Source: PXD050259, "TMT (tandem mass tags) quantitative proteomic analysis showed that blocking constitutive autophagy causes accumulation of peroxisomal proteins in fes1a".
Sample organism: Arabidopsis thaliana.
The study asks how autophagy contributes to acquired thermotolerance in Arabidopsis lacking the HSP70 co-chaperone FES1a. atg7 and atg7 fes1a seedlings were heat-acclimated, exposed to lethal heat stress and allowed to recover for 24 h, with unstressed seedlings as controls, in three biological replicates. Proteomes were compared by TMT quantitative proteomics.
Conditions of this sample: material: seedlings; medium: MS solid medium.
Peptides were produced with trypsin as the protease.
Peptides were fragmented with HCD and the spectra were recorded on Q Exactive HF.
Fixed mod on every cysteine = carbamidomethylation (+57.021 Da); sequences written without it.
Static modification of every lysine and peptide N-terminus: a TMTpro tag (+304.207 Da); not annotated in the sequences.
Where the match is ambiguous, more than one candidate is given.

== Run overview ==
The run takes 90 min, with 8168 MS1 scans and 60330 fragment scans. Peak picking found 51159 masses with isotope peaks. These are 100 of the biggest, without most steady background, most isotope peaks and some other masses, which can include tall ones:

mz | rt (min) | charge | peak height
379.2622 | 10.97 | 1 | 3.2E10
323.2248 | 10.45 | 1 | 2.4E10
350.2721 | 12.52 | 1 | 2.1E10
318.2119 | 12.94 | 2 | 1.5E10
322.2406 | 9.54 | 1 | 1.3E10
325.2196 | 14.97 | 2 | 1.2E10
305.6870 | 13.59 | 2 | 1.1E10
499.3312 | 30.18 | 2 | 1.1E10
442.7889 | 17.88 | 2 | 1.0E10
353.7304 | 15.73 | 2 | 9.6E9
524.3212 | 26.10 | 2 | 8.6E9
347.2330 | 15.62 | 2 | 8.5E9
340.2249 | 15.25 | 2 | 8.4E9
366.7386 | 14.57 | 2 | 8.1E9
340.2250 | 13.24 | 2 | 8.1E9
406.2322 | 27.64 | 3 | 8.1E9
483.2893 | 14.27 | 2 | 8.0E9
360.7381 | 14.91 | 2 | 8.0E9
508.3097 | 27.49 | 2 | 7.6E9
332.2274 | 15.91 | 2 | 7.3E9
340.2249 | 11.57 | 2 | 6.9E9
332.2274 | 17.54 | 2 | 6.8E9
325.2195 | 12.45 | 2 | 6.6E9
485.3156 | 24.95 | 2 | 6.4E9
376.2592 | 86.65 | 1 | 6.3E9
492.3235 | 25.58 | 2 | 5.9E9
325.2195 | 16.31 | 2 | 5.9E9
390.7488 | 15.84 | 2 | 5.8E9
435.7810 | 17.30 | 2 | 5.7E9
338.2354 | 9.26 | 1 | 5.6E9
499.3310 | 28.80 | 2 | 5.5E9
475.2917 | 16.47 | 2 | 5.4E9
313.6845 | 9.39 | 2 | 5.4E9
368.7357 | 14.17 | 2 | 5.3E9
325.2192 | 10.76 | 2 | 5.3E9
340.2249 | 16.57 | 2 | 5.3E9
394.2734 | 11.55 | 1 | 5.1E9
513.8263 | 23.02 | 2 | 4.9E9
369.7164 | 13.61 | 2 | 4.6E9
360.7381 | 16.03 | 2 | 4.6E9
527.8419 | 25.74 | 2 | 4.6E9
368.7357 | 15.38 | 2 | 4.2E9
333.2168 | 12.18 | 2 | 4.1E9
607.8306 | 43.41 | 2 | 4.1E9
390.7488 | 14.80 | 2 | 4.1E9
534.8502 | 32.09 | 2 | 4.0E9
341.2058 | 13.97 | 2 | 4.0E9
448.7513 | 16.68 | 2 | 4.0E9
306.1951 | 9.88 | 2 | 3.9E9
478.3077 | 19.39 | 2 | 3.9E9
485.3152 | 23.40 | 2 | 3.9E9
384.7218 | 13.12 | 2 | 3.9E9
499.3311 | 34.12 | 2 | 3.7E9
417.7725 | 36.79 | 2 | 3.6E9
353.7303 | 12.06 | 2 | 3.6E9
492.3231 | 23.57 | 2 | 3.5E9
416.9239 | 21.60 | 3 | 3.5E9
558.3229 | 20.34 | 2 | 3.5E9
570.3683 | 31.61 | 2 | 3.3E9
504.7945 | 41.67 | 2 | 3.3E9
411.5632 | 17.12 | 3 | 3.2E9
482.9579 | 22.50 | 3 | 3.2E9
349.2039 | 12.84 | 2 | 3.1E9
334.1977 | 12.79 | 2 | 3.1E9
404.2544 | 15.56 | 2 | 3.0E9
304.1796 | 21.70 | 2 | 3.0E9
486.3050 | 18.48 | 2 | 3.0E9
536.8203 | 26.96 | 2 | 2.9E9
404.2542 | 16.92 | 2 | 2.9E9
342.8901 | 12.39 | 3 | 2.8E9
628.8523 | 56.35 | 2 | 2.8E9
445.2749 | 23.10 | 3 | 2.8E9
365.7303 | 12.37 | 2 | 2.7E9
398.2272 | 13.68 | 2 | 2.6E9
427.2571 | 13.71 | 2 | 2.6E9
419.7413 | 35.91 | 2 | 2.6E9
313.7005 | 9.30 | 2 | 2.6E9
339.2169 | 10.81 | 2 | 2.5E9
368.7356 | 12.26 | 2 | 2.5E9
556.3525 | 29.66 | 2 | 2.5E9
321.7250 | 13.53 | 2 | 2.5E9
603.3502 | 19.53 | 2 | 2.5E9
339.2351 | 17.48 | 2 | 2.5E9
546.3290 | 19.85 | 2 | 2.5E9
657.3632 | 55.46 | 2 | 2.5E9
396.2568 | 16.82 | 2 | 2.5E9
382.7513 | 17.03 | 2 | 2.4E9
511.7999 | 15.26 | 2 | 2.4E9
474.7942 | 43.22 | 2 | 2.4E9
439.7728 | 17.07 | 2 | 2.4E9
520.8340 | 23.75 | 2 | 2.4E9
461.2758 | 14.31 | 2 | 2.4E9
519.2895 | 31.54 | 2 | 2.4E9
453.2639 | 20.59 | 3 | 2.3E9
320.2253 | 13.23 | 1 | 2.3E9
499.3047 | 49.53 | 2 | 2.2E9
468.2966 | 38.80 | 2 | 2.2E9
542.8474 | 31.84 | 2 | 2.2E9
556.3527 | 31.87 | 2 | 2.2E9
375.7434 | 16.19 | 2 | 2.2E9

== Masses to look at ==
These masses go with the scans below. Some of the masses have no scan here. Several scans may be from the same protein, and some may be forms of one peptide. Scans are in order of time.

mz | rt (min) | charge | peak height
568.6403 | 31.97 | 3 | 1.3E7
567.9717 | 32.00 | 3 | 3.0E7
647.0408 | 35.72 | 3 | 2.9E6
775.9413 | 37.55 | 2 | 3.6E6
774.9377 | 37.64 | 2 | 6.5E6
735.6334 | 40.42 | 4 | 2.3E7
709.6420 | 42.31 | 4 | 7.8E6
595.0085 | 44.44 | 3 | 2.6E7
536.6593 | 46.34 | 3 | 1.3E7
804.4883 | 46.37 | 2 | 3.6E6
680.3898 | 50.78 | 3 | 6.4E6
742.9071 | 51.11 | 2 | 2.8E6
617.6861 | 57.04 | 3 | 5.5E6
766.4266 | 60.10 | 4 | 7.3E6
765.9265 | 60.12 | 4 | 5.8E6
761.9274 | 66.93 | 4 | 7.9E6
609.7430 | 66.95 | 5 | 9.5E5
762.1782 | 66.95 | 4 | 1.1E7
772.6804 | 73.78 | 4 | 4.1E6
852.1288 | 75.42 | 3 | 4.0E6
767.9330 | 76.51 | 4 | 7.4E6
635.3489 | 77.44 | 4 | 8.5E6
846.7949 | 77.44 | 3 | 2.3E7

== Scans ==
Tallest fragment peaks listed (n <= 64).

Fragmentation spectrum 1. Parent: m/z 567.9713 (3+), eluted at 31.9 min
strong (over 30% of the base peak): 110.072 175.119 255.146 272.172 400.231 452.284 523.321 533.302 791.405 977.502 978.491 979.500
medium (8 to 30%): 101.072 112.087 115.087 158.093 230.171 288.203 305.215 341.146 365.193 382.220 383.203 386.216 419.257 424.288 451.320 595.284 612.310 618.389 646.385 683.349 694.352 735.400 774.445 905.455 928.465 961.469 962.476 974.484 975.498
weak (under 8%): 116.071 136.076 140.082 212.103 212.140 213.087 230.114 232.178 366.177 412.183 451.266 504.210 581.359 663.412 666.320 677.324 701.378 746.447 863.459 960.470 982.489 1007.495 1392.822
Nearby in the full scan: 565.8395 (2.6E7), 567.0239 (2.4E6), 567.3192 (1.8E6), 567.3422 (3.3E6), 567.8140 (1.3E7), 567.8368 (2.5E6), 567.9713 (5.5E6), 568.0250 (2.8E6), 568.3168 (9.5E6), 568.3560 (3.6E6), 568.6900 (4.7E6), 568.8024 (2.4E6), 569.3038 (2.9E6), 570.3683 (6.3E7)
Identified fragments: 175.119 y1 | 288.203 y2 | 451.266 y3 | 694.352 y5 | 791.405 y6 | 928.465 y7 | 419.257 b1 | 533.302 b2 | 646.385 b3 | 774.445 b4 | 158.093 y1-17 | 677.324 y5-17 | 618.389 a3 | 746.447 a4 | 341.146 internal PNE | 504.210 internal PNEY | 101.072 imm(Q) | 110.072 imm(H) | 112.087 imm(R-17) | 136.076 imm(Y) | 305.215 tag ion
Putative peptide: NNLQHPNEYIR
Assignment confidence: 99%
Competing matches: n/a
Source protein: Coatomer subunit beta-1 (At4g31480, Q9SV21) (or a close relative)
Likely interfering peptide: FAPDQPR (2+), giving 272.172 y2 | 400.231 y3 | 523.321 b2 | 612.310 y5 | 683.349 y6 | 735.400 b4 | 863.459 b5

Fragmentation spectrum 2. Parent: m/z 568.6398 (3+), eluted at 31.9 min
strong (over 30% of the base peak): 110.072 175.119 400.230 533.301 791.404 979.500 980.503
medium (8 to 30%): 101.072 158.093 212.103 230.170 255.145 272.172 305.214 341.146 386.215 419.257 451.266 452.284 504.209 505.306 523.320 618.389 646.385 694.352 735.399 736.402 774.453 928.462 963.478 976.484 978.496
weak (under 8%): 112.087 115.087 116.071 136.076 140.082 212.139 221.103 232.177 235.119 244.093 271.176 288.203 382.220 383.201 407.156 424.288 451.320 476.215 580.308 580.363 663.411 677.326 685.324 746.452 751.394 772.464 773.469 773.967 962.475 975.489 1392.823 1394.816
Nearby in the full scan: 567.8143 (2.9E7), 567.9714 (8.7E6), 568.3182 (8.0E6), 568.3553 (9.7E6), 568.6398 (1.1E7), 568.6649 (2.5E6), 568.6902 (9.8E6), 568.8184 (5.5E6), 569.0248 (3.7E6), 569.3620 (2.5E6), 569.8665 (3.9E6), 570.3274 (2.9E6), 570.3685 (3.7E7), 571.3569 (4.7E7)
Identified fragments: 175.119 y1 | 288.203 y2 | 451.266 y3 | 580.308 y4 | 694.352 y5 | 791.404 y6 | 928.462 y7 | 419.257 b1 | 533.301 b2 | 646.385 b3 | 158.093 y1-17 | 271.176 y2-17 | 677.326 y5-17 | 505.306 a2 | 618.389 a3 | 212.103 internal PN | 235.119 internal HP | 244.093 internal NE | 341.146 internal PNE | 407.156 internal NEY | 504.209 internal PNEY | 101.072 imm(Q) | 110.072 imm(H) | 112.087 imm(R-17) | 136.076 imm(Y) | 305.214 tag ion
Putative peptide: NNLQHPNEYIR selected as M+2
Assignment confidence: 99%
Competing matches: n/a
Source protein: Coatomer subunit beta-1 (At4g31480, Q9SV21) (or a close relative)

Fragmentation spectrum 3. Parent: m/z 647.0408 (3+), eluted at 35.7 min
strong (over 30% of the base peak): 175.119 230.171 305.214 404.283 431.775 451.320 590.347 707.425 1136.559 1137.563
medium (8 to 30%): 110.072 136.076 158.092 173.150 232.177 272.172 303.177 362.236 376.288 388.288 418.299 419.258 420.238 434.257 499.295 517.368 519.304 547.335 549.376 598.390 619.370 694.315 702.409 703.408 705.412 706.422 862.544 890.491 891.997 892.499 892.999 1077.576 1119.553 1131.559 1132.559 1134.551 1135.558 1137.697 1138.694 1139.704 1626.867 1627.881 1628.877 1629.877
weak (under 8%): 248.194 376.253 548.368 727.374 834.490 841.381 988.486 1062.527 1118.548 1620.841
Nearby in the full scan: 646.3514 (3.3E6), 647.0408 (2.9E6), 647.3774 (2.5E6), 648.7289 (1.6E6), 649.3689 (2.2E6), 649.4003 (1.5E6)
Identified fragments: 175.119 y1 | 862.544 y5 | 431.775 y5^2 | 404.283 b1 | 517.368 b2 | 834.490 b5 | 1077.576 b7 | 158.092 y1-17 | 376.288 a1 | 305.214 tag ion
Putative peptide: VLSTEQDPSAKR
Assignment confidence: 90%
Competing matches: n/a
Source protein: Coatomer subunit beta-1 (At4g31480, Q9SV21) (or a close relative)

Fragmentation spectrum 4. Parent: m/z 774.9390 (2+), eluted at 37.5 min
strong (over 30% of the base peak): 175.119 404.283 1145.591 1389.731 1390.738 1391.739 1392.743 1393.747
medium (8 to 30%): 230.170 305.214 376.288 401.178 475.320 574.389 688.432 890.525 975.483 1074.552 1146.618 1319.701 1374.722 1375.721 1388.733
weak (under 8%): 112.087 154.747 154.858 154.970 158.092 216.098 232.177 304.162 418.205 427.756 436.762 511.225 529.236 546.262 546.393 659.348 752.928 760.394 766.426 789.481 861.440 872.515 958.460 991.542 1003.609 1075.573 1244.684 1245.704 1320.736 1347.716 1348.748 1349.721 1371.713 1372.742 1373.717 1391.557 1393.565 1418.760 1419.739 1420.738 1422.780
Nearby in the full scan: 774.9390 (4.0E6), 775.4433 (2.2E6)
Identified fragments: 175.119 y1 | 304.162 y2 | 418.205 y3 | 546.262 y4 | 659.348 y5 | 760.394 y6 | 861.440 y7 | 975.483 y8 | 1074.552 y9 | 1145.591 y10 | 404.283 b1 | 475.320 b2 | 574.389 b3 | 688.432 b4 | 789.481 b5 | 890.525 b6 | 1003.609 b7 | 1245.704 b9 | 158.092 y1-17 | 401.178 y3-17 | 529.236 y4-17 | 958.460 y8-17 | 872.515 b6-18 | 376.288 a1 | 546.393 a3 | 766.426 precursor-17^2 | 112.087 imm(R-17) | 305.214 tag ion
Putative peptide: VAVNTTIQNER
Assignment confidence: 99%
Competing matches: n/a
Source protein: Coatomer subunit beta-1 (At4g31480, Q9SV21) (or a close relative)

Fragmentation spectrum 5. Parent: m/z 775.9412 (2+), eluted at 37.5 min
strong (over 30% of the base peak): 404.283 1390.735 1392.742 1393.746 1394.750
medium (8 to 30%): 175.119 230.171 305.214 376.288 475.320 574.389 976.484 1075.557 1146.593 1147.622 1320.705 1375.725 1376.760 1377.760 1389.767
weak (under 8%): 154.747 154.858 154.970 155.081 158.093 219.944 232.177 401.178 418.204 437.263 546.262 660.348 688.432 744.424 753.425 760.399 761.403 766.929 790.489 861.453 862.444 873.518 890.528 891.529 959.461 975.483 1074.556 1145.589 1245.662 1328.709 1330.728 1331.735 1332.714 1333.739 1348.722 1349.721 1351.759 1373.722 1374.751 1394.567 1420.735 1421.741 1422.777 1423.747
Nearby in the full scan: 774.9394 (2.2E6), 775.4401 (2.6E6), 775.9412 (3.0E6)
Identified fragments: 175.119 y1 | 418.204 y3 | 546.262 y4 | 760.399 y6 | 975.483 y8 | 1074.556 y9 | 1145.589 y10 | 404.283 b1 | 475.320 b2 | 574.389 b3 | 688.432 b4 | 890.528 b6 | 1374.751 b10 | 158.093 y1-17 | 401.178 y3-17 | 376.288 a1 | 305.214 tag ion | 761.403 y6 M+1 | 891.529 b6 M+1 | 976.484 y8 M+1 | 1075.557 y9 M+1 | 1146.593 y10 M+1
Putative peptide: VAVNTTIQNER selected as M+2
Assignment confidence: 99%
Competing matches: n/a
Source protein: Coatomer subunit beta-1 (At4g31480, Q9SV21) (or a close relative)

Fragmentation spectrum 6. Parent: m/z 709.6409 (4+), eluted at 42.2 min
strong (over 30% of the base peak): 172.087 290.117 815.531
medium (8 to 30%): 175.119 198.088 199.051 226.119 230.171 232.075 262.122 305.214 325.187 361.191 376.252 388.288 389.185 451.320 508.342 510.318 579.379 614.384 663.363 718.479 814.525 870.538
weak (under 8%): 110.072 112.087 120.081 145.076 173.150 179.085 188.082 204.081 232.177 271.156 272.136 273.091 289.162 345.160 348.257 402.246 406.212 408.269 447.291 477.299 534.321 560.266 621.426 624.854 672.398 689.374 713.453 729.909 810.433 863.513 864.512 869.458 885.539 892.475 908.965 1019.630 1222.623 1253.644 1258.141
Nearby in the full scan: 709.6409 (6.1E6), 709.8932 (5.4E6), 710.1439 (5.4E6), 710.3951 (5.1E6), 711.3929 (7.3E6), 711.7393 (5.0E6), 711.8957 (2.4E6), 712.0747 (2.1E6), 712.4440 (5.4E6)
Identified fragments: 175.119 y1 | 289.162 y2 | 402.246 y3 | 1019.630 y6 | 510.318 y6^2 | 624.854 y8^2 | 689.374 y9^2 | 376.252 b1 | 477.299 b2 | 534.321 b3 | 663.363 b4 | 810.433 b5 | 672.398 b7^2 | 729.909 b8^2 | 908.965 b11^2 | 272.136 y2-17 | 348.257 a1 | 112.087 imm(R-17) | 120.081 imm(F) | 305.214 tag ion
Putative peptide: ATGEFTKDENDANKLNR
Assignment confidence: 99%
Competing matches: n/a
Source protein: Coatomer subunit beta-1 (At4g31480, Q9SV21) (or a close relative)

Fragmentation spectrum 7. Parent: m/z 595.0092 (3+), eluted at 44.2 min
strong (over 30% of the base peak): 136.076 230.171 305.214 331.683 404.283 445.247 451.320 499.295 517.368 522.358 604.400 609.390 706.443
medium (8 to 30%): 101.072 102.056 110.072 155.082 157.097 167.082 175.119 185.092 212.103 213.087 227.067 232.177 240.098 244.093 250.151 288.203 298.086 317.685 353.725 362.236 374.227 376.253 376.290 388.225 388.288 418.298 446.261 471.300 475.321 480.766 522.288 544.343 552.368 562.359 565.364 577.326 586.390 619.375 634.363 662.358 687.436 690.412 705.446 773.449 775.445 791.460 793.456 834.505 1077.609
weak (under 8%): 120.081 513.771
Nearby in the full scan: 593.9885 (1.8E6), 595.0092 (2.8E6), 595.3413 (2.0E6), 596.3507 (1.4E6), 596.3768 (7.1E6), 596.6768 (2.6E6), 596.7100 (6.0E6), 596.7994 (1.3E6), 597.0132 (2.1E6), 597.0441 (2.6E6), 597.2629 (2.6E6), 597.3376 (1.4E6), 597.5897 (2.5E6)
Against scan 3, this peptide measures about 156.09 Da lighter. Shared peaks include that scan's b1 and b2. Moved by the same mass, divided by the ion's charge: scan 3's y5 to 706.443 (y4 here), y5^2 to 353.725 (y4^2 here).
Identified fragments: 451.320 y1 | 522.358 y2 | 609.390 y3 | 706.443 y4 | 353.725 y4^2 | 404.283 b1 | 517.368 b2 | 604.400 b3 | 705.446 b4 | 586.390 b3-18 | 687.436 b4-18 | 376.290 a1 | 101.072 imm(Q) | 102.056 imm(E) | 305.214 tag ion
Putative peptide: VLSTEQDPSAK
Assignment confidence: 99%
Competing matches: n/a
Source protein: Coatomer subunit beta-1 (At4g31480, Q9SV21) (or a close relative)

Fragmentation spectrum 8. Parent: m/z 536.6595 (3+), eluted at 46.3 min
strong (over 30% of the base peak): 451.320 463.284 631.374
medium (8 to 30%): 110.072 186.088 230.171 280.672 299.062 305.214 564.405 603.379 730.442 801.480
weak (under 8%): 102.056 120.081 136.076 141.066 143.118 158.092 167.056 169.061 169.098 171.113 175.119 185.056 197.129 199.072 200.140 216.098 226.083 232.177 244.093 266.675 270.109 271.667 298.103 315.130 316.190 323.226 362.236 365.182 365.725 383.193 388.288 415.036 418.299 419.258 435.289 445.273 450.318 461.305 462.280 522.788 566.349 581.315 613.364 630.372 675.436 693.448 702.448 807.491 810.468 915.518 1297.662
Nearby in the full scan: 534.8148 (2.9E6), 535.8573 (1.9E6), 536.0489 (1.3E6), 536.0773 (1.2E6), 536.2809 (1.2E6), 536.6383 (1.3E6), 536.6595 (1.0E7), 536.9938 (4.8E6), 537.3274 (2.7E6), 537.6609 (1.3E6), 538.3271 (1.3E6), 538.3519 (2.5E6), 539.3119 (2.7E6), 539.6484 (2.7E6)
Identified fragments: 451.320 y1 | 564.405 y2 | 693.448 y3 | 807.491 y4 | 362.236 b1 | 463.284 b2 | 631.374 b4 | 730.442 b5 | 801.480 b6 | 915.518 b7 | 675.436 y3-18 | 445.273 b2-18 | 613.364 b4-18 | 435.289 a2 | 603.379 a4 | 702.448 a5 | 143.118 internal AV-28 | 158.092 internal AN-28 | 169.098 internal PA | 171.113 internal AV | 186.088 internal AN | 216.098 internal NE-28 | 226.083 internal NE-18 | 244.093 internal NE | 315.130 internal ANE | 102.056 imm(E) | 305.214 tag ion
Putative peptide: GTPAVANEIK
Assignment confidence: 99%
Competing matches: n/a
Source protein: Coatomer subunit beta-1 (At4g31480, Q9SV21) (or a close relative)

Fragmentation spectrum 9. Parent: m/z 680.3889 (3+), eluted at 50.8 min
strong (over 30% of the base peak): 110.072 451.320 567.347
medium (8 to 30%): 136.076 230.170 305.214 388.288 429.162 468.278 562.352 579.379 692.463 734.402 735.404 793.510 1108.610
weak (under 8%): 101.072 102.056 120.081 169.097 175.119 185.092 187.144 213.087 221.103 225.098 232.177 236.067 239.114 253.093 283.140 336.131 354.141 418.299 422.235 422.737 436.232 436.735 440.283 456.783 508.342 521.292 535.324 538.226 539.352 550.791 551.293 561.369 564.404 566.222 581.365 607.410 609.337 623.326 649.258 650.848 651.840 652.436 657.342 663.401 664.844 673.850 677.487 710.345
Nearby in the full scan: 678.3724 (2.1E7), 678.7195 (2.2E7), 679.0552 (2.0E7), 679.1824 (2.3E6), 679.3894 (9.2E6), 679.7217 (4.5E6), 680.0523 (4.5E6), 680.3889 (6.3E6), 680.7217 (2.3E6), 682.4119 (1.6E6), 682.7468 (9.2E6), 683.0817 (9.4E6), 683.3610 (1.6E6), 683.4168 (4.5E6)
Identified fragments: 451.320 y1 | 579.379 y2 | 692.463 y3 | 793.510 y4 | 468.278 b1 | 567.347 b2 | 623.326 b8^2 | 673.850 b9^2 | 561.369 y2-18 | 562.352 y2-17 | 456.783 y5-18^2 | 664.844 b9-18^2 | 440.283 a1 | 539.352 a2 | 652.436 a3 | 185.092 internal PS | 221.103 internal HT-18 | 225.098 internal DH-28 | 239.114 internal HT | 253.093 internal DH | 336.131 internal DHT-18 | 354.141 internal DHT | 429.162 internal PSED | 566.222 internal PSEDH | 101.072 imm(Q) | 102.056 imm(E) | 110.072 imm(H) | 136.076 imm(Y) | 305.214 tag ion
Putative peptide: YVLPSEDHTIQK selected as M+1
Assignment confidence: 99%
Competing matches: n/a
Source protein: Coatomer subunit beta-1 (At4g31480, Q9SV21) (or a close relative)

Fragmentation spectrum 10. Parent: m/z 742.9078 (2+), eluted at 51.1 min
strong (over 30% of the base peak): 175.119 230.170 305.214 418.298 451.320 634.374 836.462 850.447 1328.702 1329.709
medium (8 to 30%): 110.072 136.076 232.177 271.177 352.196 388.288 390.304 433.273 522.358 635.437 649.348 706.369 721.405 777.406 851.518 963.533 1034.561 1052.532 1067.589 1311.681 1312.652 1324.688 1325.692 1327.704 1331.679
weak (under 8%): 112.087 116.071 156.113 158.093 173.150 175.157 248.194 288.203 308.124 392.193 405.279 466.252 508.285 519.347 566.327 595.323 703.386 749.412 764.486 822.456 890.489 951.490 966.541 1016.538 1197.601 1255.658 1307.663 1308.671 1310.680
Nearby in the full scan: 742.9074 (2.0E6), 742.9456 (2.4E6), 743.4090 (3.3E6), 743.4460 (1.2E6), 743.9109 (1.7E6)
Identified fragments: 175.119 y1 | 288.203 y2 | 508.285 y4 | 595.323 y5 | 836.462 y8 | 951.490 y9 | 1052.532 y10 | 433.273 b1 | 649.348 b3 | 706.369 b4 | 777.406 b5 | 890.489 b6 | 1197.601 b9 | 1310.680 b10 | 158.093 y1-17 | 271.177 y2-17 | 1016.538 b8-18 | 405.279 a1 | 749.412 a5 | 308.124 internal SGY | 112.087 imm(R-17) | 136.076 imm(Y) | 305.214 tag ion | 1311.681 b10 M+1
Putative peptide: QTDGALSGYIR
Assignment confidence: 99%
Competing matches: n/a
Source protein: Coatomer subunit beta-1 (At4g31480, Q9SV21)

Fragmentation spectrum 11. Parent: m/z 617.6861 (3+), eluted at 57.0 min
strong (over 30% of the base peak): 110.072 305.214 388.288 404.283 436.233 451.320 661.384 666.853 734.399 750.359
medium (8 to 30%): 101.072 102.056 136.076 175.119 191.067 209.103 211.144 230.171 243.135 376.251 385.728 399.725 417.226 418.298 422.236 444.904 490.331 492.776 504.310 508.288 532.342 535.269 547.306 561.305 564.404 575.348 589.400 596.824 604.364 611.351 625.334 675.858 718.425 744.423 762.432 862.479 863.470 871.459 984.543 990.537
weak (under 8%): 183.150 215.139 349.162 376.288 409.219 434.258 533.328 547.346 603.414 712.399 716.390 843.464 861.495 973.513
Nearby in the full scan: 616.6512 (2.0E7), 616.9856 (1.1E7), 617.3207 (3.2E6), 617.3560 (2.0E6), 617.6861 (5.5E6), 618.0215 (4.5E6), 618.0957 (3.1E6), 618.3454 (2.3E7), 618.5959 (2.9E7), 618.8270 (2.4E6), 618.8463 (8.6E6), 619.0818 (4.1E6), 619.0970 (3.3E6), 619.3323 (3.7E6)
Identified fragments: 175.119 y1 | 409.219 y3 | 508.288 y4 | 718.425 y6 | 862.479 y8 | 990.537 y9 | 404.283 b1 | 532.342 b2 | 661.384 b3 | 762.432 b4 | 861.495 b5 | 973.513 y9-17 | 744.423 b4-18 | 376.288 a1 | 101.072 imm(Q) | 102.056 imm(E) | 136.076 imm(Y) | 305.214 tag ion
Putative peptide: VQETVQGSPLVYAR
Assignment confidence: 90%
Competing matches: n/a
Source protein: Probable plastid-lipid-associated protein 13, chloroplastic (PAP13, Q8S9M1)

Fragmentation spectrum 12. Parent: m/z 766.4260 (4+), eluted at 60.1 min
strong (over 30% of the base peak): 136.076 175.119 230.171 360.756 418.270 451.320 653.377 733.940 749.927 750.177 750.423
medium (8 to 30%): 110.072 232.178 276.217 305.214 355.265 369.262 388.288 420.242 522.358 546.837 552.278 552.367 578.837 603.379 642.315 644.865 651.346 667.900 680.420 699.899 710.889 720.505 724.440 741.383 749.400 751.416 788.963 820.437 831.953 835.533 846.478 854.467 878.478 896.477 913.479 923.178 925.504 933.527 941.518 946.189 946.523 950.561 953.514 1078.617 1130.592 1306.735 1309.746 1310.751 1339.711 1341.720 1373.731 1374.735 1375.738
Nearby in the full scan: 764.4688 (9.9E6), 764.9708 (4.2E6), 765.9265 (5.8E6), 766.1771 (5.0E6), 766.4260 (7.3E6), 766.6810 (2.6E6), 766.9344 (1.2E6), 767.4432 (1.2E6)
Identified fragments: 175.119 y1 | 720.505 y3 | 360.756 y3^2 | 835.533 y4 | 418.270 y4^2 | 950.561 y5 | 1078.617 y6 | 653.377 y8^2 | 710.889 y9^2 | 831.953 y11^2 | 896.477 y12^2 | 369.262 b1^2 | 578.837 b5^2 | 699.899 b7^2 | 878.478 b10^2 | 933.527 y5-17 | 644.865 y8-17^2 | 749.927 precursor-64^4 | 305.214 tag ion | 750.177 precursor-64^4 M+1 | 750.423 precursor-64^4 M+2
Putative peptide: KGM(+15.99)SQLELEDQVQDDLKR selected as M+2
Assignment confidence: 99%
Competing matches: n/a
Source protein: Coatomer subunit beta-1 (At4g31480, Q9SV21) (or a close relative)

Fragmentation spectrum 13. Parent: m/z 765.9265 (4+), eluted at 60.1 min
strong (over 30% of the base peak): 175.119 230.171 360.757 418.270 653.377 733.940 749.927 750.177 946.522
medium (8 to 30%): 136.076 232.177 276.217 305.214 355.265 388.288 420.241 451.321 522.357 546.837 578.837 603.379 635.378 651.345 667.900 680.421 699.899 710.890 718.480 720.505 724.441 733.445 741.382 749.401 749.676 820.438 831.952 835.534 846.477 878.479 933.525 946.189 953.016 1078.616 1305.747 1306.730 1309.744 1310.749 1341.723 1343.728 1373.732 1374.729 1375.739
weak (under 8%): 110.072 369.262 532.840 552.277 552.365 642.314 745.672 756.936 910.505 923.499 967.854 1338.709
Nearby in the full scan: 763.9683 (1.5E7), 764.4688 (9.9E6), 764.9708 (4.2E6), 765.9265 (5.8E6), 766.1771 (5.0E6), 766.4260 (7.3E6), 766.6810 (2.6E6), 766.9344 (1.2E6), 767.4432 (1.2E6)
Identified fragments: 175.119 y1 | 720.505 y3 | 360.757 y3^2 | 835.534 y4 | 418.270 y4^2 | 1078.616 y6 | 1305.747 y8 | 653.377 y8^2 | 710.890 y9^2 | 831.952 y11^2 | 953.016 y13^2 | 369.262 b1^2 | 578.837 b5^2 | 635.378 b6^2 | 699.899 b7^2 | 878.479 b10^2 | 933.525 y5-17 | 749.927 precursor-64^4 | 305.214 tag ion | 750.177 precursor-64^4 M+1
Putative peptide: KGM(+15.99)SQLELEDQVQDDLKR
Assignment confidence: 99%
Competing matches: n/a
Source protein: Coatomer subunit beta-1 (At4g31480, Q9SV21) (or a close relative)

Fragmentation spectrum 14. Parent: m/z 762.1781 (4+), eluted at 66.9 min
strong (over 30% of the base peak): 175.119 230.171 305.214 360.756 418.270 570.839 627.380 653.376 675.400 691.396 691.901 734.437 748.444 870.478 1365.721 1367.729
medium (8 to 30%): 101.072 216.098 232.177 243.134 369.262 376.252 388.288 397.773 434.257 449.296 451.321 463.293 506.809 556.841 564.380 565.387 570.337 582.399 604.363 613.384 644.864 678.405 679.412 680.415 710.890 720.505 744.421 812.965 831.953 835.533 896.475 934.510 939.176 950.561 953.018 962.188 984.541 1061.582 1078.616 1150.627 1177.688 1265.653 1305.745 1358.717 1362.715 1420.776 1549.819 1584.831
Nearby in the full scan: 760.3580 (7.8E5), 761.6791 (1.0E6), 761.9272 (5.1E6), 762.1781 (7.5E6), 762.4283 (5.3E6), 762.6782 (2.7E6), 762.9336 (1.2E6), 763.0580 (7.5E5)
Identified fragments: 175.119 y1 | 720.505 y3 | 360.756 y3^2 | 835.533 y4 | 418.270 y4^2 | 950.561 y5 | 1078.616 y6 | 1177.688 y7 | 1305.745 y8 | 653.376 y8^2 | 1420.776 y9 | 710.890 y9^2 | 1549.819 y10 | 831.953 y11^2 | 896.475 y12^2 | 953.018 y13^2 | 369.262 b1^2 | 397.773 b2^2 | 463.293 b3^2 | 506.809 b4^2 | 570.839 b5^2 | 627.380 b6^2 | 691.901 b7^2 | 748.444 b8^2 | 812.965 b9^2 | 870.478 b10^2 | 934.510 b11^2 | 1061.582 y6-17 | 644.864 y8-17^2 | 216.098 internal SQ | 243.134 internal LE | 101.072 imm(Q) | 305.214 tag ion
Putative peptide: KGMSQLELEDQVQDDLKR selected as M+1
Assignment confidence: 99%
Competing matches: n/a
Source protein: Coatomer subunit beta-1 (At4g31480, Q9SV21) (or a close relative)

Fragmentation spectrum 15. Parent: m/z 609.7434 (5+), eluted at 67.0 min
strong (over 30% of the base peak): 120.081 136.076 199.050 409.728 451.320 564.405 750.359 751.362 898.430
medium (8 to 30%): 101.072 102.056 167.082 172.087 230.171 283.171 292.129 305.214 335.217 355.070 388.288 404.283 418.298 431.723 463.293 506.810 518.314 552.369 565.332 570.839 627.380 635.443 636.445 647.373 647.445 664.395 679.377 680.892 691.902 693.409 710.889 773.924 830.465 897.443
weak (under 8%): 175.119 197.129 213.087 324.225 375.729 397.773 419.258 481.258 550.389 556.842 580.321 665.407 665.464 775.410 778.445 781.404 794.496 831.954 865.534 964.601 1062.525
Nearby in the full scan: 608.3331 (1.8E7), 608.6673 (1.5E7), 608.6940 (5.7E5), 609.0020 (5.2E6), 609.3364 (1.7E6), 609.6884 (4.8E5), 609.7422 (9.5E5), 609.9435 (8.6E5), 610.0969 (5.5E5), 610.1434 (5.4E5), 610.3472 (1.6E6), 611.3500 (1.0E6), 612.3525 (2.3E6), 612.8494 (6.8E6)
Against scan 13, this peptide measures about 16.00 Da lighter. Recurring here: that scan's y1, y9^2 and y11^2. Moved by the same mass, divided by the ion's charge: scan 13's b5^2 to 570.839, b6^2 to 627.380, b7^2 to 691.902.
Identified fragments: 175.119 y1 | 710.889 y9^2 | 775.410 y10^2 | 831.954 y11^2 | 397.773 b2^2 | 463.293 b3^2 | 506.810 b4^2 | 570.839 b5^2 | 627.380 b6^2 | 691.902 b7^2 | 101.072 imm(Q) | 102.056 imm(E) | 305.214 tag ion
Putative peptide: KGMSQLELEDQVQDDLKR
Assignment confidence: 90%
Competing matches: n/a
Source protein: Coatomer subunit beta-1 (At4g31480, Q9SV21) (or a close relative)

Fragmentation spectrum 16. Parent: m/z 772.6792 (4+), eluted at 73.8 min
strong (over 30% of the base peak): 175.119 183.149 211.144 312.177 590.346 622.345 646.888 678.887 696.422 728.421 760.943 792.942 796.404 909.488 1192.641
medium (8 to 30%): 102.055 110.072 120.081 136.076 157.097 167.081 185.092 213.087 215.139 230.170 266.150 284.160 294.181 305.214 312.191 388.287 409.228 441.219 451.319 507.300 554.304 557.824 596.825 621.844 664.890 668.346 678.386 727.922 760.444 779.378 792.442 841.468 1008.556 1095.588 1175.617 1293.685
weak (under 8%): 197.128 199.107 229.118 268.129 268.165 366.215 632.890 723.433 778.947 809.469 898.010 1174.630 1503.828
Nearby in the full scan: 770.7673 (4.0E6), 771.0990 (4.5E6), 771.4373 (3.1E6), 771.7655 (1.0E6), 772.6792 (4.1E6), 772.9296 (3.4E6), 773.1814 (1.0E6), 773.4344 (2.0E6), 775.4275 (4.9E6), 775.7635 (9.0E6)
Identified fragments: 175.119 y1 | 312.177 y2 | 441.219 y3 | 554.304 y4 | 668.346 y5 | 796.404 y6 | 909.488 y7 | 1008.556 y8 | 1095.588 y9 | 1192.641 y10 | 596.825 y10^2 | 1293.685 y11 | 1503.828 y13 | 507.300 b3^2 | 557.824 b4^2 | 622.345 b5^2 | 678.887 b6^2 | 728.421 b7^2 | 792.942 b8^2 | 841.468 b9^2 | 898.010 b10^2 | 779.378 y6-17 | 1174.630 y10-18 | 1175.617 y10-17 | 157.097 internal PS-28 | 167.081 internal PS-18 | 183.149 internal PL-28 | 185.092 internal PS | 197.128 internal LT-18 | 199.107 internal TP | 211.144 internal PL | 215.139 internal LT | 229.118 internal VE | 266.150 internal PSV-18 | 284.160 internal PSV | 294.181 internal PLT-18 | 312.191 internal PLT | 792.442 internal KETE | 102.055 imm(E) | 110.072 imm(H) | 305.214 tag ion
Putative peptide: M(+15.99)KETEIVEPLTPSVLQNLEHR
Assignment confidence: 99%
Competing matches: n/a
Source protein: Coatomer subunit beta-1 (At4g31480, Q9SV21) (or a close relative)

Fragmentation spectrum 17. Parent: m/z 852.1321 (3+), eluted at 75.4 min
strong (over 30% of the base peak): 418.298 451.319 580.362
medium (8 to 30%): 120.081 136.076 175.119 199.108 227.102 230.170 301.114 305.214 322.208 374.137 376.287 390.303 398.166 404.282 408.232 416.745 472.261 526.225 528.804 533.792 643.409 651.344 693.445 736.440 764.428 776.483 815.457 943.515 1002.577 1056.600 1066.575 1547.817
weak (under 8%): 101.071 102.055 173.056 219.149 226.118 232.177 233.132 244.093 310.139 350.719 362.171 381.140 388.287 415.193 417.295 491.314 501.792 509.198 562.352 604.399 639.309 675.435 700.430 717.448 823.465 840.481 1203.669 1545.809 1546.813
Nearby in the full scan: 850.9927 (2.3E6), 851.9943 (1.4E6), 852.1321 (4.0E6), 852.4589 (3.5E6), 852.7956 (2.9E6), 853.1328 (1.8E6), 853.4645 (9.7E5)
Identified fragments: 451.319 y1 | 580.362 y2 | 693.445 y3 | 840.481 y4 | 1066.575 y6 | 533.792 y6^2 | 418.298 b1 | 643.409 b3 | 700.430 b4 | 815.457 b5 | 943.515 b6 | 1056.600 b7 | 1203.669 b8 | 562.352 y2-18 | 675.435 y3-18 | 776.483 y4-64 | 1002.577 y6-64 | 501.792 y6-64^2 | 390.303 a1 | 173.056 internal GD | 199.108 internal PE-28 | 226.118 internal PQ | 227.102 internal PE | 244.093 internal DQ | 301.114 internal QGD | 362.171 internal FVD | 374.137 internal PEM(+15.99) | 398.166 internal PQGD | 526.225 internal PQGDQ | 639.309 internal PQGDQL | 101.071 imm(Q) | 102.055 imm(E) | 120.081 imm(F) | 305.214 tag ion
Putative peptide: LPQGDQLFVDAPEM(+15.99)IEK
Assignment confidence: 99%
Competing matches: n/a
Source protein: Coatomer subunit beta-1 (At4g31480, Q9SV21)

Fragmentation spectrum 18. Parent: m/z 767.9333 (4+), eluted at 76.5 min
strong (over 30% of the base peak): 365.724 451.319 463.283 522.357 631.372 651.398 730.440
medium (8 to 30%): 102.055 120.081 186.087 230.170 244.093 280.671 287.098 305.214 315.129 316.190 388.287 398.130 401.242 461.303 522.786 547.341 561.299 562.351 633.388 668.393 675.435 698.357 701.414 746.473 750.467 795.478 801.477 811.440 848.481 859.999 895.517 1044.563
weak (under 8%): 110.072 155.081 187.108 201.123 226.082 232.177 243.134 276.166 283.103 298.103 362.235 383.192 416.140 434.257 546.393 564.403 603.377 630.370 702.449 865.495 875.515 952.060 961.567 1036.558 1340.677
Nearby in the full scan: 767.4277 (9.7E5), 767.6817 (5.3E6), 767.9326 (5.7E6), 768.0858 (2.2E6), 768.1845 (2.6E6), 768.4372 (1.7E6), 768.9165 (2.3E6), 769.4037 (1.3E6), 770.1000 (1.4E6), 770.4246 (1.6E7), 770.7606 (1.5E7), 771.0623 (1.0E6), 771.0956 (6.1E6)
Identified fragments: 451.319 y1 | 522.357 y2 | 651.398 y3 | 750.467 y4 | 865.495 y5 | 1036.558 y7 | 362.235 b1 | 463.283 b2 | 631.372 b4 | 730.440 b5 | 801.477 b6 | 1044.563 b8 | 795.478 b10^2 | 859.999 b11^2 | 895.517 b12^2 | 952.060 b13^2 | 633.388 y3-18 | 603.377 a4 | 702.449 a5 | 186.087 internal AN | 226.082 internal NE-18 | 243.134 internal EI | 244.093 internal NE | 287.098 internal GND | 315.129 internal ANE | 416.140 internal EGND | 546.393 internal IK | 562.351 internal KE | 675.435 internal EIK | 746.473 internal IKEA | 102.055 imm(E) | 305.214 tag ion
Putative peptide: GTPAVANEIKEALEGNDVEAK selected as M+1
Assignment confidence: 98%
Competing matches: n/a
Source protein: Coatomer subunit beta-1 (At4g31480, Q9SV21) (or a close relative)

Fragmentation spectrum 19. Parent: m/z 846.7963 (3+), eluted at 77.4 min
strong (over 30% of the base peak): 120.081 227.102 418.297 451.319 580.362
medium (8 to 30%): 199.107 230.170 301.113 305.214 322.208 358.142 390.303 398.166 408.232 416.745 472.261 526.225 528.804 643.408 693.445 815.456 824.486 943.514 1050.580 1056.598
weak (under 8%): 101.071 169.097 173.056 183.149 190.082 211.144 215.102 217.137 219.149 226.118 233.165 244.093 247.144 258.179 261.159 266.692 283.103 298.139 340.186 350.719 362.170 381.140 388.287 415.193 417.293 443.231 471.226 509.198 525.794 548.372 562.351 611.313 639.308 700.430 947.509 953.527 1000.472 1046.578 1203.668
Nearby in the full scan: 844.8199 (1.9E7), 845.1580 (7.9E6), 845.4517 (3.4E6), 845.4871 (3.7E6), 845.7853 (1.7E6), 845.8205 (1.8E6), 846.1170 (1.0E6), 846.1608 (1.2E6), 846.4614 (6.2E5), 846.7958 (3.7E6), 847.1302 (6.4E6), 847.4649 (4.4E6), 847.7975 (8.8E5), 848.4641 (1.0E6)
Relative to scan 17, the neutral mass is about 16.01 Da lighter. Shared peaks include scan 17's b4, b5, b6, b7, b8, y1, y2 and y3. Moved by the same mass, divided by the ion's charge: scan 17's y4 to 824.486, y6 to 1050.580, y6^2 to 525.794.
Identified fragments: 451.319 y1 | 580.362 y2 | 693.445 y3 | 824.486 y4 | 953.527 y5 | 1050.580 y6 | 525.794 y6^2 | 418.297 b1 | 643.408 b3 | 700.430 b4 | 815.456 b5 | 943.514 b6 | 1056.598 b7 | 1203.668 b8 | 562.351 y2-18 | 390.303 a1 | 169.097 internal AP | 173.056 internal GD | 199.107 internal PE-28 | 215.102 internal VD | 219.149 internal FV-28 | 226.118 internal PQ | 227.102 internal PE | 233.165 internal LF-28 | 244.093 internal DQ | 247.144 internal FV | 261.159 internal LF | 298.139 internal APE | 301.113 internal QGD | 358.142 internal PEM | 362.170 internal FVD | 398.166 internal PQGD | 471.226 internal PEMI | 526.225 internal PQGDQ | 639.308 internal PQGDQL | 101.071 imm(Q) | 120.081 imm(F) | 305.214 tag ion
Putative peptide: LPQGDQLFVDAPEMIEK
Assignment confidence: 99%
Competing matches: n/a
Source protein: Coatomer subunit beta-1 (At4g31480, Q9SV21)

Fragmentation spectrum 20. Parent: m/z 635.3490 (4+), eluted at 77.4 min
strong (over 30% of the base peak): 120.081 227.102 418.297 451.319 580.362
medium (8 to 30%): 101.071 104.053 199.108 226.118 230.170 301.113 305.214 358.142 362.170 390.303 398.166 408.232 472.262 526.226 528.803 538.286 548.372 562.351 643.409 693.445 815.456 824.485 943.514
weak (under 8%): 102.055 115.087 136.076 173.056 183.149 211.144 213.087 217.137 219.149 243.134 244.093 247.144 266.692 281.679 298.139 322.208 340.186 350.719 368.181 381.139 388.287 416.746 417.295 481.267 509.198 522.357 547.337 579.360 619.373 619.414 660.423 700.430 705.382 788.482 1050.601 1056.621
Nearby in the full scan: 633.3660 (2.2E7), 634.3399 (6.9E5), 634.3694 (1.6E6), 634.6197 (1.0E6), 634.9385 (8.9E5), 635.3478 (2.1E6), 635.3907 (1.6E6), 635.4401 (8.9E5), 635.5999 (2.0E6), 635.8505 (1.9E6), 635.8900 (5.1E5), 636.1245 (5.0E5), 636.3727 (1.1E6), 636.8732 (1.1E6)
Same neutral mass as scan 19, at another charge and at about the same time. Recurring here: scan 19's b3, b4, b5, b6, y1, y2, y3 and y4.
Identified fragments: 451.319 y1 | 580.362 y2 | 693.445 y3 | 824.485 y4 | 418.297 b1 | 643.409 b3 | 700.430 b4 | 815.456 b5 | 943.514 b6 | 562.351 y2-18 | 281.679 y2-18^2 | 390.303 a1 | 173.056 internal GD | 199.108 internal PE-28 | 219.149 internal FV-28 | 226.118 internal PQ | 227.102 internal PE | 243.134 internal IE | 244.093 internal DQ | 247.144 internal FV | 298.139 internal APE | 301.113 internal QGD | 358.142 internal PEM | 362.170 internal FVD | 398.166 internal PQGD | 526.226 internal PQGDQ | 101.071 imm(Q) | 102.055 imm(E) | 104.053 imm(M) | 120.081 imm(F) | 305.214 tag ion
Putative peptide: LPQGDQLFVDAPEMIEK
Assignment confidence: 99%
Competing matches: n/a
Source protein: Coatomer subunit beta-1 (At4g31480, Q9SV21)

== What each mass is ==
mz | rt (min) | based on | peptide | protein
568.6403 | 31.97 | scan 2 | NNLQHPNEYIR selected as M+2 | At4g31480 (or a close relative)
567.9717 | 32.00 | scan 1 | NNLQHPNEYIR | At4g31480 (or a close relative)
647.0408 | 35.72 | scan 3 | VLSTEQDPSAKR | At4g31480 (or a close relative)
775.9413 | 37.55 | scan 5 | VAVNTTIQNER selected as M+2 | At4g31480 (or a close relative)
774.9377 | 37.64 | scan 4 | VAVNTTIQNER | At4g31480 (or a close relative)
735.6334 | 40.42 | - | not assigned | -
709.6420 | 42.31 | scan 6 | ATGEFTKDENDANKLNR | At4g31480 (or a close relative)
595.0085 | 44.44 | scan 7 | VLSTEQDPSAK | At4g31480 (or a close relative)
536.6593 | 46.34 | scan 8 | GTPAVANEIK | At4g31480 (or a close relative)
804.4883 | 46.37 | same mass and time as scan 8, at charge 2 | GTPAVANEIK | At4g31480 (or a close relative)
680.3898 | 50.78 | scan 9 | YVLPSEDHTIQK selected as M+1 | At4g31480 (or a close relative)
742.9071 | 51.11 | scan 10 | QTDGALSGYIR | At4g31480
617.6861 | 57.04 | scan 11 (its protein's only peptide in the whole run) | VQETVQGSPLVYAR | PAP13 (rests on one peptide)
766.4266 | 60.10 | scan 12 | KGM(+15.99)SQLELEDQVQDDLKR selected as M+2 | At4g31480 (or a close relative)
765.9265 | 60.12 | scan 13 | KGM(+15.99)SQLELEDQVQDDLKR | At4g31480 (or a close relative)
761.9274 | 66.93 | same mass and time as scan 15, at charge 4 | KGMSQLELEDQVQDDLKR | At4g31480 (or a close relative)
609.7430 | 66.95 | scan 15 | KGMSQLELEDQVQDDLKR | At4g31480 (or a close relative)
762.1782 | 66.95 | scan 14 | KGMSQLELEDQVQDDLKR selected as M+1 | At4g31480 (or a close relative)
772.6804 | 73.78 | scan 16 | M(+15.99)KETEIVEPLTPSVLQNLEHR | At4g31480 (or a close relative)
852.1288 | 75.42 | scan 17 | LPQGDQLFVDAPEM(+15.99)IEK | At4g31480
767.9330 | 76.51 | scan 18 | GTPAVANEIKEALEGNDVEAK selected as M+1 | At4g31480 (or a close relative)
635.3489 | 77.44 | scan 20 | LPQGDQLFVDAPEMIEK | At4g31480
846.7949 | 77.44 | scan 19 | LPQGDQLFVDAPEMIEK | At4g31480

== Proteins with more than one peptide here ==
- Scans 1, 2, 3, 4, 5, 6, 7, 8, 9, 10, 12, 13, 14, 15, 16, 17, 18, 19 and 20: 12 peptides of Coatomer subunit beta-1 (At4g31480, Q9SV21). These scans cover residues 14-34, 61-72, 103-113, 123-143, 161-189, 682-716, 853-863 and 914-924 of its 948 residues. 10 of the peptides could also come from a close relative.